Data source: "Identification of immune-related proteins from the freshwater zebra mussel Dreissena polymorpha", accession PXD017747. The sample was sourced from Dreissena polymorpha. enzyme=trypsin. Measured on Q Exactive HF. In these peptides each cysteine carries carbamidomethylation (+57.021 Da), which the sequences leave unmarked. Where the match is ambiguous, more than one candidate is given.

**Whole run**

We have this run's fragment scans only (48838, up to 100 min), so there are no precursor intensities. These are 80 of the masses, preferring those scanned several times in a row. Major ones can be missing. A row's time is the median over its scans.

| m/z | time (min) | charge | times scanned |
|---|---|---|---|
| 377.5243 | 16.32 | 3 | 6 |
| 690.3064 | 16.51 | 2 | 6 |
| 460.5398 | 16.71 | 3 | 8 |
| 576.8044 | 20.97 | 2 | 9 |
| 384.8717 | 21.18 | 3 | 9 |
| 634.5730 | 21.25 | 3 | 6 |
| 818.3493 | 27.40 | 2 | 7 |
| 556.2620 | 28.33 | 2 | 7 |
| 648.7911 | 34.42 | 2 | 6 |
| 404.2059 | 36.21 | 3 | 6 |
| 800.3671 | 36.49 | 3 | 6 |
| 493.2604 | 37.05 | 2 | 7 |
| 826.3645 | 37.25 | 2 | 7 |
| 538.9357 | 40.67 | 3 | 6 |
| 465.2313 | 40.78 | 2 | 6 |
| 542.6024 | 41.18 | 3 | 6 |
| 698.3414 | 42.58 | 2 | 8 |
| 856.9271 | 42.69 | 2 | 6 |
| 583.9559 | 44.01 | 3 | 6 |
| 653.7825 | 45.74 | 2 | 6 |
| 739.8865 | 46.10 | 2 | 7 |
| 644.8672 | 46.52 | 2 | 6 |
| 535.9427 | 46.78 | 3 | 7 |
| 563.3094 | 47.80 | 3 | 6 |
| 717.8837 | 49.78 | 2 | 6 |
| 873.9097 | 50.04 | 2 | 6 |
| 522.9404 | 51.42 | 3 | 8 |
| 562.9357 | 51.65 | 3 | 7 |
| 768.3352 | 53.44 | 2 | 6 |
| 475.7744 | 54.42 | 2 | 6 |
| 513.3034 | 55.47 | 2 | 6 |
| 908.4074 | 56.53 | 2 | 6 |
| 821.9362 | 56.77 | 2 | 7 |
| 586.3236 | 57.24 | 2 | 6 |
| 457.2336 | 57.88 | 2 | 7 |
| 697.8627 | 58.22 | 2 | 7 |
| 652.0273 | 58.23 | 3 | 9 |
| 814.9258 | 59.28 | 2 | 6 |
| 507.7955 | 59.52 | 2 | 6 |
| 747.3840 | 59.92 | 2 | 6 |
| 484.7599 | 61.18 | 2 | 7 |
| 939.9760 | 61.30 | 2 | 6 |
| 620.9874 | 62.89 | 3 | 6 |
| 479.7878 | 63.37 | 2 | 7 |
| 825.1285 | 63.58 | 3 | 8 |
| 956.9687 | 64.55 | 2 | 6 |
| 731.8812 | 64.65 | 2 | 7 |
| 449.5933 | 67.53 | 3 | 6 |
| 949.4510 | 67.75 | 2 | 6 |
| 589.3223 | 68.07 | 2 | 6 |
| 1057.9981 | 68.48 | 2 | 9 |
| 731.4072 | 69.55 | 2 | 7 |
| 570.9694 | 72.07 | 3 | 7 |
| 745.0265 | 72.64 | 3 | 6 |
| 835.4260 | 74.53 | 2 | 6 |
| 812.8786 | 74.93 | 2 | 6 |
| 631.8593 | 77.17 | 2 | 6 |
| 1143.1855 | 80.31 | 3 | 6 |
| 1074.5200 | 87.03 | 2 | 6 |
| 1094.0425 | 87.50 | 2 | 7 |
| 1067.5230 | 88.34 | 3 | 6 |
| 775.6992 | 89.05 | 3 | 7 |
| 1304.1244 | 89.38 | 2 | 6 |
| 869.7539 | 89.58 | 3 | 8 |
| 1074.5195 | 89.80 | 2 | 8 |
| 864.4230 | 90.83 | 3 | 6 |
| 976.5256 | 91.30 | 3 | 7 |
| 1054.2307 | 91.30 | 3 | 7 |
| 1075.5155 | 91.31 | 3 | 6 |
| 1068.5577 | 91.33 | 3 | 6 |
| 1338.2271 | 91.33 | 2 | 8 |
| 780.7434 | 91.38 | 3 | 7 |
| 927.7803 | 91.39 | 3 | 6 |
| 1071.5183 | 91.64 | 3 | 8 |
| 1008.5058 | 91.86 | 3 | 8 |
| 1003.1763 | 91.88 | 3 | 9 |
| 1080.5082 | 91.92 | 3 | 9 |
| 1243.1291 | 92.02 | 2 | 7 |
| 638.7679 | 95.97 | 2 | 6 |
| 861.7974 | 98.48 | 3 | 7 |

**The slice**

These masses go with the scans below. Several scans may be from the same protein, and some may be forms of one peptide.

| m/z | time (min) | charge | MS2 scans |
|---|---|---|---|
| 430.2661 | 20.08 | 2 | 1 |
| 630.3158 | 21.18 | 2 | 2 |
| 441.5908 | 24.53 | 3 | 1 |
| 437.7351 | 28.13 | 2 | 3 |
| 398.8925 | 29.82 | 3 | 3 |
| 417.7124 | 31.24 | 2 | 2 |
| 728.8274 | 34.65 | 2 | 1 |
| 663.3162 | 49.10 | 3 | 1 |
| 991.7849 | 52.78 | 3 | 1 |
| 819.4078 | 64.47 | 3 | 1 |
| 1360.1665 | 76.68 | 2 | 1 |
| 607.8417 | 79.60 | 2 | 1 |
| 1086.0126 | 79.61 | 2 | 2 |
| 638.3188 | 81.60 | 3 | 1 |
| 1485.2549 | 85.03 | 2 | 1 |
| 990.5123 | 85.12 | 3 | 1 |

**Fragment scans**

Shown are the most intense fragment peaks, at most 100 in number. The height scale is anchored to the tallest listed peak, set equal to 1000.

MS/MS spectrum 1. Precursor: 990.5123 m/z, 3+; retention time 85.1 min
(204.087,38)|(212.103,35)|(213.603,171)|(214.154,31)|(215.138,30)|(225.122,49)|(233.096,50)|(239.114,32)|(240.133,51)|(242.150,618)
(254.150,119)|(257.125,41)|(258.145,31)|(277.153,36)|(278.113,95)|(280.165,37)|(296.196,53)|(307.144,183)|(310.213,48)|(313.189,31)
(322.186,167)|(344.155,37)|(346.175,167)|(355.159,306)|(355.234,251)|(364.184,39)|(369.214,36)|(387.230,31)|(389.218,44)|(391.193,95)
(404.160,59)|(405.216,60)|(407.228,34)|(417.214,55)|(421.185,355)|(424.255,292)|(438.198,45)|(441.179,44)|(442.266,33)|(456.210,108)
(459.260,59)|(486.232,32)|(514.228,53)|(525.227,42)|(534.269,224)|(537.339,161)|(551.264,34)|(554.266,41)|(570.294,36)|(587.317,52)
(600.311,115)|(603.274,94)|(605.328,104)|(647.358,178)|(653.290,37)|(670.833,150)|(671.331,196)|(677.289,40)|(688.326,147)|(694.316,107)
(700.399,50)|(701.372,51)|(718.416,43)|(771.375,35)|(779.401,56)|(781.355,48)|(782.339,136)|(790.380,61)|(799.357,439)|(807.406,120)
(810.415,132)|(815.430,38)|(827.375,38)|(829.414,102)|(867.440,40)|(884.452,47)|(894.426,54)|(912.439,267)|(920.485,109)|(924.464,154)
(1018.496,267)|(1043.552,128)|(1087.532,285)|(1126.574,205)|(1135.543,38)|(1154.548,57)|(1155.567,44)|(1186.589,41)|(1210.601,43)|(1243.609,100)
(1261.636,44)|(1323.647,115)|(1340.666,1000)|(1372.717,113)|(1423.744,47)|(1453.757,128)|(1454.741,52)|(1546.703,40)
Interpreted peaks: y2 +CK at 307.144 | y3 +N at 421.185 | y4 +I at 534.269 | y5 +L at 647.358 | y6 +Y at 810.415 | y7 +N at 924.464 | y8 +Y at 1087.532 | y9 +V at 1186.589 | y10 +G at 1243.609 | y11 +P at 1340.666 | y11++ at 670.833 | y12 +L at 1453.757 | y20++ at 1126.574 | b2 +LQ at 242.150 | b3 +L at 355.234 | b5 +YS at 605.328 | b6 +I at 718.416 | y3-NH3 at 404.160 | y11-NH3 at 1323.647 | b2-NH3 at 225.122 | b5-H2O at 587.317 | b6-H2O at 700.399 | a2 at 214.154 | int(PAA) at 240.133 | int(PGV) at 254.150 | int(QQ) at 257.125 | int(LY) at 277.153 | int(YN) at 278.113 | int(SQQ) at 344.155 | int(LYS-H2O) at 346.175 | int(PAAD) at 355.159 | int(LYS) at 364.184 | int(SIPA) at 369.214 | int(QLY) at 405.216 | int(PGVY) at 417.214 | int(YNY) at 441.179 | int(PAADT) at 456.210 | int(PGVYNY) at 694.316 | y11++ isotope at 671.331
Sequence: LQLYSIPAADTSQQLPGVYNYLINCK - 95%
Protein: Transglutaminase-like domain-containing protein (DPMN_165243, A0A9D4EVQ6)

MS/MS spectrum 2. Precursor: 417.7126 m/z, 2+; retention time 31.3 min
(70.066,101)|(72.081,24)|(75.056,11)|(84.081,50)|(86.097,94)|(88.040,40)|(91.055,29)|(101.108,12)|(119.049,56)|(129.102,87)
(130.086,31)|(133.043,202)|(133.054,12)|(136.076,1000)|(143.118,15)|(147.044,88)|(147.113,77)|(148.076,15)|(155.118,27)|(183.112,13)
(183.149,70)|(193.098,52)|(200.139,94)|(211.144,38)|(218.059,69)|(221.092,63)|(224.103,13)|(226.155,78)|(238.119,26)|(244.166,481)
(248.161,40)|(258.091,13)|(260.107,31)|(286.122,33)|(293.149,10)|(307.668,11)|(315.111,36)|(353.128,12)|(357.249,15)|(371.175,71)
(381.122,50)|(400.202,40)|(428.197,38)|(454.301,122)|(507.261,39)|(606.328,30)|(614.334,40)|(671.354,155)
Interpreted peaks: y1 +K at 147.113 | y2 +P at 244.166 | y3 +L at 357.249 | y4 +P at 454.301 | y5 +C at 614.334 | y5++ at 307.668 | y6 +G at 671.354 | b2 +YG at 221.092 | b3 +C at 381.122 | y1-H2O at 129.102 | y1-NH3 at 130.086 | y2-H2O at 226.155 | a2 at 193.098 | a3 at 353.128 | int(PL-CO) at 183.149 | int(PL) at 211.144 | int(GC) at 218.059 | int(CP) at 258.091 | int(GCP) at 315.111 | int(CPL) at 371.175 | int(GCPL) at 428.197 | P immonium at 70.066 | K-NH3 immonium at 84.081 | L/I immonium at 86.097 | K immonium at 101.108 | C(cam) immonium at 133.043 | Y immonium at 136.076
Sequence: YGCPLPK - 99%
Protein: C3/C5 convertase (DPMN_149684, A0A9D4J5J2)

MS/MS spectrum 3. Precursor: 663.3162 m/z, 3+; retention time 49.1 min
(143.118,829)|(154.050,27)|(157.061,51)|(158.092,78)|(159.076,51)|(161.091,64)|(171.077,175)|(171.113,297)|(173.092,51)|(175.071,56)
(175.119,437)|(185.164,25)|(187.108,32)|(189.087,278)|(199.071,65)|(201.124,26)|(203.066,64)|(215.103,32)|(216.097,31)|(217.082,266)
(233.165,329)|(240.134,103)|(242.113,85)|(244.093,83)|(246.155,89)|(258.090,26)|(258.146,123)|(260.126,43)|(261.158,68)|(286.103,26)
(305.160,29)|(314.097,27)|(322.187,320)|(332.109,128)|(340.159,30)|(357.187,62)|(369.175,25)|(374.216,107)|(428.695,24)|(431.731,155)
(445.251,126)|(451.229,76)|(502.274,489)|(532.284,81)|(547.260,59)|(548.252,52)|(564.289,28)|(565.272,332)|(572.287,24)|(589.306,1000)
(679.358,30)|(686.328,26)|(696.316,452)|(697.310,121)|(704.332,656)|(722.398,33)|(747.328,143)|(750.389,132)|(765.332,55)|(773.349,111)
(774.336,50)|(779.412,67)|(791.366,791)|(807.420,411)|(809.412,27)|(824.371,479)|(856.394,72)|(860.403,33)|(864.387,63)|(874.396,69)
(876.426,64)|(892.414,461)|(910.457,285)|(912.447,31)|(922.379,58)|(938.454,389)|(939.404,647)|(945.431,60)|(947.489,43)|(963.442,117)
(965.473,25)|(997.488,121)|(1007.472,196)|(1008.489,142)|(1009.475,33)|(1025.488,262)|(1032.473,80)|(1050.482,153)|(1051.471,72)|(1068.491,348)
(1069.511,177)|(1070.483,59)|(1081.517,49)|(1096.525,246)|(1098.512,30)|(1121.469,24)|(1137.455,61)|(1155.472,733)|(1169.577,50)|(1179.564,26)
Interpreted peaks: y1 +R at 175.119 | y2 +A at 246.155 | y3 +Q at 374.216 | y4 +A at 445.251 | y5 +G at 502.274 | y6 +S at 589.306 | y7 +D at 704.332 | y8 +S at 791.366 | y9 +T at 892.414 | y10 +A at 963.442 | y11 +S at 1050.482 | y17++ at 864.387 | b2 +FI at 261.158 | b4 +DR at 532.284 | b5 +F at 679.358 | b6 +A at 750.389 | b7 +G at 807.420 | b8 +M at 938.454 | b9 +S at 1025.488 | b10 +A at 1096.525 | y1-NH3 at 158.092 | y3-NH3 at 357.187 | y7-H2O at 686.328 | y8-H2O at 773.349 | y8-NH3 at 774.336 | y9-H2O at 874.396 | y10-H2O at 945.431 | y11-H2O at 1032.473 | b9-H2O at 1007.472 | b11-H2O at 1179.564 | a2 at 233.165 | a6 at 722.398 | a8 at 910.457 | a9 at 997.488 | int(SA) at 159.076 | int(TS-CO) at 161.091 | int(TS-H2O) at 171.077 | int(AT) at 173.092 | int(SD-CO) at 175.071 | int(TS) at 189.087 | int(SD) at 203.066 | int(SGA) at 216.097 | int(SAT-H2O) at 242.113 | int(SAT) at 260.126
Sequence: FIDRFAGMSATSDSGAQAR - 99%
Protein: C3/C5 convertase (DPMN_149684, A0A9D4J5J2)
Another precursor seems to contribute: GISEDQMNEFR, charge 2, m/z 663.29; its peaks: b2 at 171.113 | b3 at 258.146 | y2 at 322.187 | y3 at 451.229 | y4 at 565.272 | y5 at 696.316 | y6 at 824.371 | y7 at 939.404 | y9 at 1155.472

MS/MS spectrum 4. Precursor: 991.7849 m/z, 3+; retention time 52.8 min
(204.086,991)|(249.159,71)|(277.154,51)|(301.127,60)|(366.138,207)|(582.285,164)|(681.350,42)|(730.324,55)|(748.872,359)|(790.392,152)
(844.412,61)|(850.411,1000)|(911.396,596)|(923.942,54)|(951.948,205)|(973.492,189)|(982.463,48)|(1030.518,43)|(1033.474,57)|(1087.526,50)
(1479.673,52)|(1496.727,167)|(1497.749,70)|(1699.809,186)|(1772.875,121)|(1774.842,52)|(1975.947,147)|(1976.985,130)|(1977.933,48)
Interpreted peaks: y5 at 582.285 | y6 +V at 681.350 | y7 +Y at 844.412 | y9 +SV at 1030.518 | y10 +G at 1087.526 | y14 at 1496.727 | y14++ at 748.872 | b2 +LY at 277.154 | a2 at 249.159 | ox HexNAc at 204.086 | ox HexHexNAc at 366.138 | Y0 at 1772.875 | Y1 at 1975.947
Sequence: LYPPTNGSVYVSGYQK, glycosylated (about 1200 Da of glycan, composition uncertain) - 90%
Protein: C3/C5 convertase (DPMN_149684, A0A9D4J5J2)

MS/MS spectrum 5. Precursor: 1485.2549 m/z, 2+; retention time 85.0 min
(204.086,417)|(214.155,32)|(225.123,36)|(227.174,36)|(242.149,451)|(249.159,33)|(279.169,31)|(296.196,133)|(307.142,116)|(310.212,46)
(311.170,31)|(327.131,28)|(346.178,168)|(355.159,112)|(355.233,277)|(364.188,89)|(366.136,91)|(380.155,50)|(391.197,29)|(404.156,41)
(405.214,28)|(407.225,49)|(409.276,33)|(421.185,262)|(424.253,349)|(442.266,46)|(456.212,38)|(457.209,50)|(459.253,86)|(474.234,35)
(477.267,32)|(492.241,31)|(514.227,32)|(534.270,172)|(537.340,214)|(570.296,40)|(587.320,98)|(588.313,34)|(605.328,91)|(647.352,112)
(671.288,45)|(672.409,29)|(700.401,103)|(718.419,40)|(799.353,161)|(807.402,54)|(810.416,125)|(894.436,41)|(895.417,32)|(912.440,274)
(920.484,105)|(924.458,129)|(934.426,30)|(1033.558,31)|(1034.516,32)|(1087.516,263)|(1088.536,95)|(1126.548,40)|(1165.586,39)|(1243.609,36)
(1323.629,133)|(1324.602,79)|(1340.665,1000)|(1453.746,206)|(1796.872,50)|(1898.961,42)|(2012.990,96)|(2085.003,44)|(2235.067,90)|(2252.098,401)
Same neutral mass as scan 1, in a different charge state and at about the same time. Recurring here: scan 1's y4, y5, y6, y7, y8, y10, y11 and y12.
Interpreted peaks: y2 +CK at 307.142 | y3 +N at 421.185 | y4 +I at 534.270 | y5 +L at 647.352 | y6 +Y at 810.416 | y7 +N at 924.458 | y8 +Y at 1087.516 | y10 +GV at 1243.609 | y11 +P at 1340.665 | y12 +L at 1453.746 | y20 at 2252.098 | y20++ at 1126.548 | b2 +LQ at 242.149 | b3 +L at 355.233 | b5 +YS at 605.328 | y3-NH3 at 404.156 | y11-NH3 at 1323.629 | y20-NH3 at 2235.067 | b2-NH3 at 225.123 | b5-H2O at 587.320 | b6-H2O at 700.401 | a2 at 214.155 | int(LI) at 227.174 | int(LYS-H2O) at 346.178 | int(PAAD) at 355.159 | int(LYS) at 364.188 | int(NYL) at 391.197 | int(QLY) at 405.214 | int(LYSI) at 477.267 | int(QLYS) at 492.241
Sequence: LQLYSIPAADTSQQLPGVYNYLINCK - 90%; or LQLSYIPAADTSQQLPGVYNYLINCK - 5%
The peaks leave doubt about the order of one residue pair.
Protein: Transglutaminase-like domain-containing protein (DPMN_165243, A0A9D4EVQ6)

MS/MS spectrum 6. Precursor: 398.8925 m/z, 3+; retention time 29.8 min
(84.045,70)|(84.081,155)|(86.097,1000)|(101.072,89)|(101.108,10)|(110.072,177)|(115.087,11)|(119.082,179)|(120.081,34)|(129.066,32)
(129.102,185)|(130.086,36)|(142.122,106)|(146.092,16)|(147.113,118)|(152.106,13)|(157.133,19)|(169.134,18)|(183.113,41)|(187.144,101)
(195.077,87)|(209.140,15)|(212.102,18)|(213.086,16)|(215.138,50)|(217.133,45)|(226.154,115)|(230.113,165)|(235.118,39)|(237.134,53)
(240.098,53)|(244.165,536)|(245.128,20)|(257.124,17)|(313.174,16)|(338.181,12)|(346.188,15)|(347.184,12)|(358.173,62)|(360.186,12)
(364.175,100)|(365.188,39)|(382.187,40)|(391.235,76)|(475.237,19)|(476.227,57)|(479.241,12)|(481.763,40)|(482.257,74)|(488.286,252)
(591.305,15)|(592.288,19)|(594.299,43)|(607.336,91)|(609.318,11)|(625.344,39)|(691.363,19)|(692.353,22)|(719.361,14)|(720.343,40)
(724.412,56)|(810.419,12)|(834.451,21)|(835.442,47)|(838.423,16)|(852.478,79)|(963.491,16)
Interpreted peaks: y1 +K at 147.113 | y2 +P at 244.165 | y3 +F at 391.235 | y4 +P at 488.286 | y5 +H at 625.344 | y5++ at 313.174 | y6 +V at 724.412 | y7 +Q at 852.478 | b2 +IT at 215.138 | y1-H2O at 129.102 | y1-NH3 at 130.086 | y2-H2O at 226.154 | y7-NH3 at 835.442 | y8-NH3++ at 482.257 | a2 at 187.144 | int(VH-CO) at 209.140 | int(TQ-H2O) at 212.102 | int(PF-CO) at 217.133 | int(TQ) at 230.113 | int(HP) at 235.118 | int(VH) at 237.134 | int(PF) at 245.128 | int(QQ) at 257.124 | int(TQQ) at 358.173 | int(HPF) at 382.187 | int(HPFP) at 479.241 | Q-NH3 immonium at 84.045 | K-NH3 immonium at 84.081 | L/I immonium at 86.097 | Q immonium at 101.072 | K immonium at 101.108 | H immonium at 110.072 | F immonium at 120.081
Sequence: ITQQVHPFPK - 99%
Protein: Transglutaminase-like domain-containing protein (DPMN_165243, A0A9D4EVQ6)

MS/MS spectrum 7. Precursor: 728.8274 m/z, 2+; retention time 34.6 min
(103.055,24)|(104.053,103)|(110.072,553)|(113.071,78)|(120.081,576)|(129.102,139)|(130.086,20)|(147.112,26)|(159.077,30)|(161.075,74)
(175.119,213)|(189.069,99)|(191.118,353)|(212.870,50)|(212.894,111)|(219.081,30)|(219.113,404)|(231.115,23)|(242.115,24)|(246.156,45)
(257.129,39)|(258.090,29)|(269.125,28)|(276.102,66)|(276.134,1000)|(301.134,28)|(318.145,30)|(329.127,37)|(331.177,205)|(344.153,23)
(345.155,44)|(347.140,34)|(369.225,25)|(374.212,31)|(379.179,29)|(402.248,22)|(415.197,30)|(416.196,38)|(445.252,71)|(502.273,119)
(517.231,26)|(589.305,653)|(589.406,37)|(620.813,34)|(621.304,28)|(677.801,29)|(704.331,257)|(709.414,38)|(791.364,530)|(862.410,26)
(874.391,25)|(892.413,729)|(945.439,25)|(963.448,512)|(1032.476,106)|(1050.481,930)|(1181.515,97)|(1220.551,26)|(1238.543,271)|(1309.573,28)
Against scan 3, the neutral mass is about 531.29 Da lighter. The peaks in common include that scan's y4, y5, y6, y7, y8, y9, y10 and y11. Shifted by that mass: scan 3's b7 to 276.134 (b3 here).
Interpreted peaks: y1 +R at 175.119 | y2 +A at 246.156 | y3 +Q at 374.212 | y4 +A at 445.252 | y5 +G at 502.273 | y6 +S at 589.305 | y7 +D at 704.331 | y8 +S at 791.364 | y9 +T at 892.413 | y10 +A at 963.448 | y11 +S at 1050.481 | y12 +M at 1181.515 | y13 +G at 1238.543 | y14 +A at 1309.573 | b2 +FA at 219.113 | b3 +G at 276.134 | y7-NH3++ at 344.153 | y10-H2O at 945.439 | y11-H2O at 1032.476 | y11-NH3++ at 517.231 | a2 at 191.118 | int(SA) at 159.077 | int(GM-CO) at 161.075 | int(GM) at 189.069 | int(MS) at 219.081 | int(GMS-H2O) at 258.090 | int(GMS) at 276.102 | int(AGMS) at 347.140 | M immonium at 104.053 | F immonium at 120.081
Sequence: FAGMSATSDSGAQAR - 99%
Protein: C3/C5 convertase (DPMN_149684, A0A9D4J5J2)

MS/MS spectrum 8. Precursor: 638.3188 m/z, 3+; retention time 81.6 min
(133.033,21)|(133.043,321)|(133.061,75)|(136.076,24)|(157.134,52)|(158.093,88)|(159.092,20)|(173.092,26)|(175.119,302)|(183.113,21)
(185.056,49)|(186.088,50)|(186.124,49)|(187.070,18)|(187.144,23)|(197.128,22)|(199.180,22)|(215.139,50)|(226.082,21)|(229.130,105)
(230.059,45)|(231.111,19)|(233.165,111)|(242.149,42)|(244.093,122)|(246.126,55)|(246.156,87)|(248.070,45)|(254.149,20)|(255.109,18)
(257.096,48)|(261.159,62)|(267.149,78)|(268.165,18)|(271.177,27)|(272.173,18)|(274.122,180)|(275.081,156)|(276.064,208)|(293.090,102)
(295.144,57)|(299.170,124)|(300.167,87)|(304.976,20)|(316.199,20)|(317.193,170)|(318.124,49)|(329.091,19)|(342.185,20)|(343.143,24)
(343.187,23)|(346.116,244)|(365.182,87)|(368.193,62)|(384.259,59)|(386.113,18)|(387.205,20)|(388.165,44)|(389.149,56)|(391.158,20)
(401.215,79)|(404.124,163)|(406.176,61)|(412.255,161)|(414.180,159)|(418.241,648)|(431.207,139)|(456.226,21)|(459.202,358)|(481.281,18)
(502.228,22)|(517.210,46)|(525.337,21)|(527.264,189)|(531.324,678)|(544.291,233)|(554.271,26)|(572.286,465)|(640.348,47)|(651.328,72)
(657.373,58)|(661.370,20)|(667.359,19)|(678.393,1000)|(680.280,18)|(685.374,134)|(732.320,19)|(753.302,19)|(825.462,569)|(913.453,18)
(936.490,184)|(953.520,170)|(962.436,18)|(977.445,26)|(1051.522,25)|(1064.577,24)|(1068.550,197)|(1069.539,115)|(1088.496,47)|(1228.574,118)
Interpreted peaks: y1 +R at 175.119 | y2 +A at 246.156 | y3 +A at 317.193 | y4 +T at 418.241 | y5 +I at 531.324 | y6 +F at 678.393 | y7 +F at 825.462 | y8 +Q at 953.520 | y9 +D at 1068.550 | y10 +C at 1228.574 | b2 +LC at 274.122 | b4 +GG at 388.165 | b5 +A at 459.202 | b6 +L at 572.286 | b7 +L at 685.374 | y1-NH3 at 158.093 | y2-NH3 at 229.130 | y3-NH3 at 300.167 | y4-NH3 at 401.215 | y6-NH3 at 661.370 | y8-NH3 at 936.490 | y9-NH3 at 1051.522 | b6-H2O at 554.271 | b7-H2O at 667.359 | a2 at 246.126 | a5 at 431.207 | a6 at 544.291 | a7 at 657.373 | int(TA) at 173.092 | int(GGA) at 186.088 | int(IT-CO) at 187.144 | int(IT-H2O) at 197.128 | int(IT) at 215.139 | int(FI-CO) at 233.165 | int(GAL) at 242.149 | int(DQ) at 244.093 | int(CD-CO) at 248.070 | int(FI) at 261.159 | int(FF-CO) at 267.149 | int(CGG) at 275.081 | int(CD) at 276.064 | int(FF) at 295.144 | int(GGAL) at 299.170 | int(CGGA) at 346.116 | int(LLC) at 387.205 | int(LCD) at 389.149 | int(CDQ) at 404.124 | int(LCDQ) at 517.210 | C(cam) immonium at 133.043
Sequence: LCGGALLCDQFFITAAR - 99%
Protein: C3/C5 convertase (DPMN_149684, A0A9D4J5J2)

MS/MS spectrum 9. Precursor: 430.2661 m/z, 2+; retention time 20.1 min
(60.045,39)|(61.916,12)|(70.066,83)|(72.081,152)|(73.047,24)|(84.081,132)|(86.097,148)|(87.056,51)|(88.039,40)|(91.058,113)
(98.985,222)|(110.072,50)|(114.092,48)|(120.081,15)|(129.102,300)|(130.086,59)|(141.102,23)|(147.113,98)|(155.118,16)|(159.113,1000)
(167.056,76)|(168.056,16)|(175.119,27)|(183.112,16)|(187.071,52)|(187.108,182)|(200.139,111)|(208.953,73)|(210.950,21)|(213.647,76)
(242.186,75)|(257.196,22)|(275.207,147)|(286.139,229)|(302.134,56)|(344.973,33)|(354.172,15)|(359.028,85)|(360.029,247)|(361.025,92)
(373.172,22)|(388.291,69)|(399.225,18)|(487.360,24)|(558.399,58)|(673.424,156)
Interpreted peaks: y1 +K at 147.113 | y2 +K at 275.207 | y3 +I at 388.291 | y4 +V at 487.360 | y5 +A at 558.399 | y6 +D at 673.424 | b2 +SV at 187.108 | b3 +D at 302.134 | b4 +A at 373.172 | y1-H2O at 129.102 | y1-NH3 at 130.086 | y2-H2O at 257.196 | a1 at 60.045 | a2 at 159.113 | int(DA) at 187.071 | int(IK) at 242.186 | int(VDA) at 286.139 | int(DAVI) at 399.225 | V immonium at 72.081 | K-NH3 immonium at 84.081 | L/I immonium at 86.097 | D immonium at 88.039
Sequence: SVDAVIKK - 99%
Protein: C3/C5 convertase (DPMN_149684, A0A9D4J5J2)

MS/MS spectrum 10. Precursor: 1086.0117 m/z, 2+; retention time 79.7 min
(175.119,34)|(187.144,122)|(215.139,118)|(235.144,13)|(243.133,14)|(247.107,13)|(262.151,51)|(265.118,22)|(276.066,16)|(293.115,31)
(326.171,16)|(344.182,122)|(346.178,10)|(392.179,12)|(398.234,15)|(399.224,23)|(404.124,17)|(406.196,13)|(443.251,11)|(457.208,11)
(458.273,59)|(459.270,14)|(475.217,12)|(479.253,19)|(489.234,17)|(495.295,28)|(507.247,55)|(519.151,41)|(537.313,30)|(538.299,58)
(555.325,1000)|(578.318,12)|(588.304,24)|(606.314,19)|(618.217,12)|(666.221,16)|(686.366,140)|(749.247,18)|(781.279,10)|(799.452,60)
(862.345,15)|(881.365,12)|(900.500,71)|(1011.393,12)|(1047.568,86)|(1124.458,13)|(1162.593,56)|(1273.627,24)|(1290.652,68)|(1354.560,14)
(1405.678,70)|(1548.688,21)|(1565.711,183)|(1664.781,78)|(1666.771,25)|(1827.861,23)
Interpreted peaks: y1 +R at 175.119 | y2 +S at 262.151 | y4 +PV at 458.273 | y5 +P at 555.325 | y6 +M at 686.366 | y7 +L at 799.452 | y8 +T at 900.500 | y9 +F at 1047.568 | y10 +D at 1162.593 | y11 +Q at 1290.652 | y12 +D at 1405.678 | y13 +C at 1565.711 | y14 +V at 1664.781 | b2 +TL at 215.139 | b3 +E at 344.182 | b4 +Y at 507.247 | b5 +V at 606.314 | b7 +CD at 881.365 | b9 +QD at 1124.458 | y5-H2O at 537.313 | y5-NH3 at 538.299 | y11-NH3 at 1273.627 | y13-NH3 at 1548.688 | b3-H2O at 326.171 | b4-H2O at 489.234 | b5-H2O at 588.304 | b11-H2O at 1354.560 | a2 at 187.144 | a4 at 479.253 | a5 at 578.318 | int(LE) at 243.133 | int(EY-CO) at 265.118 | int(CD) at 276.066 | int(EY) at 293.115 | int(TLM) at 346.178 | int(EYV) at 392.179 | int(CDQ) at 404.124 | int(LEY) at 406.196 | int(CDQD) at 519.151
Sequence: TLEYVCDQDFTLMPPVSR - 99%
Protein: C3/C5 convertase (DPMN_149684, A0A9D4J5J2)

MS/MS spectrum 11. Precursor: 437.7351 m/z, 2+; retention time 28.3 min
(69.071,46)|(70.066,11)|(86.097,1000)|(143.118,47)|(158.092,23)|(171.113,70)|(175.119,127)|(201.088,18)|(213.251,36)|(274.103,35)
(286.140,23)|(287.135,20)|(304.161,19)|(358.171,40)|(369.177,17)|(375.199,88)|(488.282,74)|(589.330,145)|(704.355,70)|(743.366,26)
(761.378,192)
Interpreted peaks: y1 +R at 175.119 | y2 +E at 304.161 | y3 +A at 375.199 | y4 +I at 488.282 | y5 +T at 589.330 | y6 +D at 704.355 | y7 +G at 761.378 | b2 +IG at 171.113 | b3 +D at 286.140 | y1-NH3 at 158.092 | y2-NH3 at 287.135 | y3-NH3 at 358.171 | y7-H2O at 743.366 | b4-H2O at 369.177 | a2 at 143.118 | int(AE) at 201.088 | int(GDT) at 274.103 | L/I immonium at 86.097
Sequence: IGDTIAER - 99%
Protein: C3/C5 convertase (DPMN_149684, A0A9D4J5J2)

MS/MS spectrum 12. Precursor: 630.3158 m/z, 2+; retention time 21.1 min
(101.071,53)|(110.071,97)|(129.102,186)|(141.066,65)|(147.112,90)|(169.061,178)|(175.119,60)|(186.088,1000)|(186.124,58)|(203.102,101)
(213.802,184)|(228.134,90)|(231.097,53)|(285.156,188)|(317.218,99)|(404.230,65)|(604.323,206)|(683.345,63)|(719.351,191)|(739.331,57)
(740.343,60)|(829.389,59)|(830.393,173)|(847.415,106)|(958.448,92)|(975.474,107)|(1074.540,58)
Interpreted peaks: y1 +K at 147.112 | y3 +AV at 317.218 | y6 +TGE at 604.323 | y7 +D at 719.351 | y8 +Q at 847.415 | y9 +Q at 975.474 | y10 +V at 1074.540 | b2 +AN at 186.088 | b3 +V at 285.156 | y1-H2O at 129.102 | y8-NH3 at 830.393 | y9-NH3 at 958.448 | b2-NH3 at 169.061 | b7-H2O at 739.331 | int(VQ) at 228.134 | Q immonium at 101.071
Sequence: ANVQQDTGEAVK - 99%
Protein: C3/C5 convertase (DPMN_149684, A0A9D4J5J2)

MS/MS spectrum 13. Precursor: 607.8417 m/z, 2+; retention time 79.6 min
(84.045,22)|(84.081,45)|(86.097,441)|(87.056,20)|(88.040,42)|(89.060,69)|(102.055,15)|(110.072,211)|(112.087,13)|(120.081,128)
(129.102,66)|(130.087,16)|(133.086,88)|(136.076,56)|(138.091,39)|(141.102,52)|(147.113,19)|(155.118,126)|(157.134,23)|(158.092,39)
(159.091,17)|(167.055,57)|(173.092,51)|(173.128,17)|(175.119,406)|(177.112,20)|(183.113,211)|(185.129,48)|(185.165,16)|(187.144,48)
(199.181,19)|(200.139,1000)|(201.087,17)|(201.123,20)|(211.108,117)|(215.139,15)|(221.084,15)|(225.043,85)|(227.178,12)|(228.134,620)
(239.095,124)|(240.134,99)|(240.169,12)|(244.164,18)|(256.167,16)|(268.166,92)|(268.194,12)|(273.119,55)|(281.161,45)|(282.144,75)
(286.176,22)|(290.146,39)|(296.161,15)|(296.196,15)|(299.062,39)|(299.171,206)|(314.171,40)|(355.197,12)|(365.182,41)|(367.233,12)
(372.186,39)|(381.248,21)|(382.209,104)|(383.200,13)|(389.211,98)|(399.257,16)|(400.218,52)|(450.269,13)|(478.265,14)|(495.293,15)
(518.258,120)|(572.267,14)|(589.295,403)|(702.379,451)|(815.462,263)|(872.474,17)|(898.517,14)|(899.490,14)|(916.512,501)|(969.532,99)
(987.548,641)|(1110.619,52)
Interpreted peaks: y1 +R at 175.119 | y2 +D at 290.146 | y3 +V at 389.211 | y4 +E at 518.258 | y5 +A at 589.295 | y6 +L at 702.379 | y7 +L at 815.462 | y8 +T at 916.512 | y9 +A at 987.548 | b2 +NL at 228.134 | b3 +A at 299.171 | b4 +T at 400.218 | y1-NH3 at 158.092 | y2-NH3 at 273.119 | y3-NH3 at 372.186 | y5-NH3 at 572.267 | y8-NH3 at 899.490 | y9-H2O at 969.532 | b2-NH3 at 211.108 | b3-H2O at 281.161 | b3-NH3 at 282.144 | b4-H2O at 382.209 | b5-H2O at 495.293 | a1 at 87.056 | a2 at 200.139 | int(LA-CO) at 157.134 | int(AT) at 173.092 | int(LA) at 185.129 | int(TL-CO) at 187.144 | int(AE) at 201.087 | int(TL) at 215.139 | int(LAT-H2O) at 268.166 | int(LAT) at 286.176 | int(LAE-H2O) at 296.161 | int(LAE) at 314.171 | E-H2O immonium at 84.045 | L/I immonium at 86.097 | D immonium at 88.040 | E immonium at 102.055 | R-NH3 immonium at 112.087
Sequence: NLATLLAEVDR - 75%

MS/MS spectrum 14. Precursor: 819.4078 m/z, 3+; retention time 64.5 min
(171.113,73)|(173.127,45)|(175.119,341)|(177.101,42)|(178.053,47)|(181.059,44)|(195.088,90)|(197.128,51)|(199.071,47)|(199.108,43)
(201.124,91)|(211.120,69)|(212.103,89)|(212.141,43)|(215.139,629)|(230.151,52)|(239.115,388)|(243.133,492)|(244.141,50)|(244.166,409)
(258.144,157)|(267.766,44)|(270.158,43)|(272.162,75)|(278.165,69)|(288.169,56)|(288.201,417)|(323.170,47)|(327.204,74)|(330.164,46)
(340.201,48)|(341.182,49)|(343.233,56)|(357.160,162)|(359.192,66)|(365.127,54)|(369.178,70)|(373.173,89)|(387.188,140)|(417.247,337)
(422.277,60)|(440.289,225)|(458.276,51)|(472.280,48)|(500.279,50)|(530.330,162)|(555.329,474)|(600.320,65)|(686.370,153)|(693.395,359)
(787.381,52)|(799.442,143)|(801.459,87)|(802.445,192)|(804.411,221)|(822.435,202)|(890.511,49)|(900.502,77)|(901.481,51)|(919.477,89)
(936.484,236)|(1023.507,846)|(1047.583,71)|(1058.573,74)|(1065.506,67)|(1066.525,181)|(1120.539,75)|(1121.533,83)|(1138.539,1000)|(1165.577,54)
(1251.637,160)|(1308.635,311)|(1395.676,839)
Interpreted peaks: y1 +R at 175.119 | y4 +PVS at 458.276 | y5 +P at 555.329 | y5++ at 278.165 | y6 +M at 686.370 | y7 +L at 799.442 | y8 +T at 900.502 | y9 +F at 1047.583 | b7 at 890.511 | b9 +CD at 1165.577 | y2-H2O at 244.141
Sequence: RKTLEYVCDQDFTLMPPVSR picked at isotope +1 - 85%
Protein: C3/C5 convertase (DPMN_149684, A0A9D4J5J2)

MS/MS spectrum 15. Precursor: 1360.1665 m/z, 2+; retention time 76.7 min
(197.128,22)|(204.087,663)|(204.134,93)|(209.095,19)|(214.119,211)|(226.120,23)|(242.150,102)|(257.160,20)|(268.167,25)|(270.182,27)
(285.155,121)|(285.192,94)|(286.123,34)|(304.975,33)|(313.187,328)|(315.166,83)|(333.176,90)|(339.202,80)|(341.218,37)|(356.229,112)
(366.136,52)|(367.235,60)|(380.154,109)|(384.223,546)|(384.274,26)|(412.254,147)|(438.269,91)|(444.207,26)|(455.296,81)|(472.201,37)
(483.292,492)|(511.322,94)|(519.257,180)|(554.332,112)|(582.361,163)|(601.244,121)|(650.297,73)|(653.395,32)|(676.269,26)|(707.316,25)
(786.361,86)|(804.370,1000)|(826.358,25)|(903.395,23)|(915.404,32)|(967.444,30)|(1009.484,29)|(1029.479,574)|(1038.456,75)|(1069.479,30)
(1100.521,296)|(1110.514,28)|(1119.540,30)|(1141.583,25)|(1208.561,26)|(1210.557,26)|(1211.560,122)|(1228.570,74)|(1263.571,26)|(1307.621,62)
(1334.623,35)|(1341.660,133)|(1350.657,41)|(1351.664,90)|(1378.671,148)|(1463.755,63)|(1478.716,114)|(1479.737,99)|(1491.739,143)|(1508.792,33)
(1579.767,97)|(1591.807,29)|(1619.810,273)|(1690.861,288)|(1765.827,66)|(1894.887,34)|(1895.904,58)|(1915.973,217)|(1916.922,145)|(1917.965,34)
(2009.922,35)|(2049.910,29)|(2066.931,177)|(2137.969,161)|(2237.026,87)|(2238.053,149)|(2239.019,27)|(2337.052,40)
Interpreted peaks: y2 +GK at 204.134 | y3 +E at 333.176 | y4 +W at 519.257 | y5 +M at 650.297 | y6 +G at 707.316 | y7 +P at 804.370 | y9 +PQ at 1029.479 | y10 +A at 1100.521 | y11 +Q at 1228.570 | y12 +L at 1341.660 | y13 +H at 1478.716 | y14 +T at 1579.767 | y15 +W at 1765.827 | y16 +E at 1894.887 | y17 +D at 2009.922 | y18 +G at 2066.931 | y19 +A at 2137.969 | y19++ at 1069.479 | y20 +V at 2237.026 | b3 +AAA at 214.119 | b4 +V at 313.187 | b5 +A at 384.223 | b6 +V at 483.292 | b7 +V at 582.361 | b8 +A at 653.395 | b14 at 1378.671 | b15 +L at 1491.739 | b16 +Q at 1619.810 | b17 +A at 1690.861 | b19 +PQ at 1915.973 | y3-H2O at 315.166 | y7-H2O at 786.361 | y8-NH3 at 915.404 | y11-H2O at 1210.557 | y11-NH3 at 1211.560 | y18-NH3 at 2049.910 | y20-NH3++ at 1110.514 | a4 at 285.192 | a5 at 356.229 | a6 at 455.296 | a15 at 1463.755 | precursor-NH3++ at 1351.664 | int(PQ) at 226.120 | int(LQ) at 242.150 | int(VAV) at 270.182 | int(PGM) at 286.123 | int(AVAV) at 341.218 | int(PGMW) at 472.201 | int(PGMWE) at 601.244 | y16 isotope at 1895.904
Sequence: AAAVAVVAGDEWTHLQAPQPGMWEGK - 99%
Protein: Transglutaminase-like domain-containing protein (DPMN_165243, A0A9D4EVQ6)

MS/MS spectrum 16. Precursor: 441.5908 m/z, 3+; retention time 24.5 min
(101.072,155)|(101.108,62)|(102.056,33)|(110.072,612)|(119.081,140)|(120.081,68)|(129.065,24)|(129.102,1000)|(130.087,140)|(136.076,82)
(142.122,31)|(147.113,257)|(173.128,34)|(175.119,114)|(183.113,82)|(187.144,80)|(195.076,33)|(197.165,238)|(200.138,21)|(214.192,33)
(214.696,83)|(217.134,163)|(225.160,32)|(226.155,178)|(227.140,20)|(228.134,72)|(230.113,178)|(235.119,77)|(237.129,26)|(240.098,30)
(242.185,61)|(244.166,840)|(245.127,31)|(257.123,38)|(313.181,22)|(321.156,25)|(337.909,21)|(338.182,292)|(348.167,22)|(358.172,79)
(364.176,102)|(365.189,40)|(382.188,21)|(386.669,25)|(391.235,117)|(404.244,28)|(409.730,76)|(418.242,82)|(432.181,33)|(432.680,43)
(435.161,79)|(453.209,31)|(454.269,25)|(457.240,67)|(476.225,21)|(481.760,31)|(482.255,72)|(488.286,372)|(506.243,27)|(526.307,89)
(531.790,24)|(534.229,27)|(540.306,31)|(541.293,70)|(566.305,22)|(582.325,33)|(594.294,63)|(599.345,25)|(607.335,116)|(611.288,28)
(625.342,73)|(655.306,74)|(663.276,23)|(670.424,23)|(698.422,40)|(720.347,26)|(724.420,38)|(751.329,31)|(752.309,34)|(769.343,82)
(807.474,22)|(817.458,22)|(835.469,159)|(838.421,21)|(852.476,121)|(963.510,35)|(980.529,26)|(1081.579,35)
Against scan 6, the neutral mass is about 128.09 Da heavier. Shared peaks include scan 6's y1, y2, y3, y4, y5, y5++, y6 and y7.
Interpreted peaks: y1 +K at 147.113 | y2 +P at 244.166 | y3 +F at 391.235 | y4 +P at 488.286 | y5 +H at 625.342 | y5++ at 313.181 | y6 +V at 724.420 | y7 +Q at 852.476 | y8 +Q at 980.529 | y9 +T at 1081.579 | y9++ at 541.293 | b2 +KI at 242.185 | b5 +TQQ at 599.345 | b6 +V at 698.422 | b7 +H at 835.469 | b7++ at 418.242 | b9++ +PF at 540.306 | y1-H2O at 129.102 | y1-NH3 at 130.087 | y2-H2O at 226.155 | y2-NH3 at 227.140 | y8-NH3 at 963.510 | y8-NH3++ at 482.255 | b2-NH3 at 225.160 | b4-NH3 at 454.269 | b5-NH3 at 582.325 | b7-H2O at 817.458 | b7-NH3++ at 409.730 | b9-NH3++ at 531.790 | a1 at 101.108 | a2 at 214.192 | a6 at 670.424 | int(QV-CO) at 200.138 | int(PF-CO) at 217.134 | int(QV) at 228.134 | int(TQ) at 230.113 | int(HP) at 235.119 | int(PF) at 245.127 | int(QQ) at 257.123 | int(TQQ) at 358.172 | int(HPF) at 382.188 | int(TQQV) at 457.240 | Q immonium at 101.072 | H immonium at 110.072 | F immonium at 120.081
Sequence: KITQQVHPFPK - 99%
Protein: Transglutaminase-like domain-containing protein (DPMN_165243, A0A9D4EVQ6)

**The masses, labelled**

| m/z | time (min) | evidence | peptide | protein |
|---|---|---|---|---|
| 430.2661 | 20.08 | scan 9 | SVDAVIKK | C3/C5 convertase (A0A9D4J5J2) |
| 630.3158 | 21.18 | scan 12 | ANVQQDTGEAVK | C3/C5 convertase (A0A9D4J5J2) |
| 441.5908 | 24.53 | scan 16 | KITQQVHPFPK | Transglutaminase-like domain-containing protein (A0A9D4EVQ6) |
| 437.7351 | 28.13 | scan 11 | IGDTIAER | C3/C5 convertase (A0A9D4J5J2) |
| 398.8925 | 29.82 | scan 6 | ITQQVHPFPK | Transglutaminase-like domain-containing protein (A0A9D4EVQ6) |
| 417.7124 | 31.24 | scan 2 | YGCPLPK | C3/C5 convertase (A0A9D4J5J2) |
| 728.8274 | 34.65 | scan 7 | FAGMSATSDSGAQAR | C3/C5 convertase (A0A9D4J5J2) |
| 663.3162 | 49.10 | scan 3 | FIDRFAGMSATSDSGAQAR | C3/C5 convertase (A0A9D4J5J2) |
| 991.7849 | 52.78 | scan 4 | LYPPTNGSVYVSGYQK with an N-glycan of about 1200 Da, composition not settled | C3/C5 convertase (A0A9D4J5J2) |
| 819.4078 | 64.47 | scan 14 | RKTLEYVCDQDFTLMPPVSR picked at isotope +1 | C3/C5 convertase (A0A9D4J5J2) |
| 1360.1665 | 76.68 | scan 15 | AAAVAVVAGDEWTHLQAPQPGMWEGK | Transglutaminase-like domain-containing protein (A0A9D4EVQ6) |
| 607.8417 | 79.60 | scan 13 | NLATLLAEVDR (uncertain) | - |
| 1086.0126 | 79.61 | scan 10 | TLEYVCDQDFTLMPPVSR | C3/C5 convertase (A0A9D4J5J2) |
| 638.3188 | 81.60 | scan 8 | LCGGALLCDQFFITAAR | C3/C5 convertase (A0A9D4J5J2) |
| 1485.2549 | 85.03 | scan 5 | LQLYSIPAADTSQQLPGVYNYLINCK | Transglutaminase-like domain-containing protein (A0A9D4EVQ6) |
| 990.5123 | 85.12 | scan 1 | LQLYSIPAADTSQQLPGVYNYLINCK | Transglutaminase-like domain-containing protein (A0A9D4EVQ6) |

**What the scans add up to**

- Scans 1, 5, 6, 15 and 16: 4 peptides of Transglutaminase-like domain-containing protein (DPMN_165243, A0A9D4EVQ6). These scans cover residues 1170-1206 and 1240-1265 of its 1299 residues.
- Scans 2, 3, 4, 7, 8, 9, 10, 11, 12 and 14: 10 peptides of C3/C5 convertase (DPMN_149684, A0A9D4J5J2). These scans cover residues 24-30, 43-62, 95-110, 162-180, 256-263, 375-382, 395-406 and 421-437 of its 741 residues.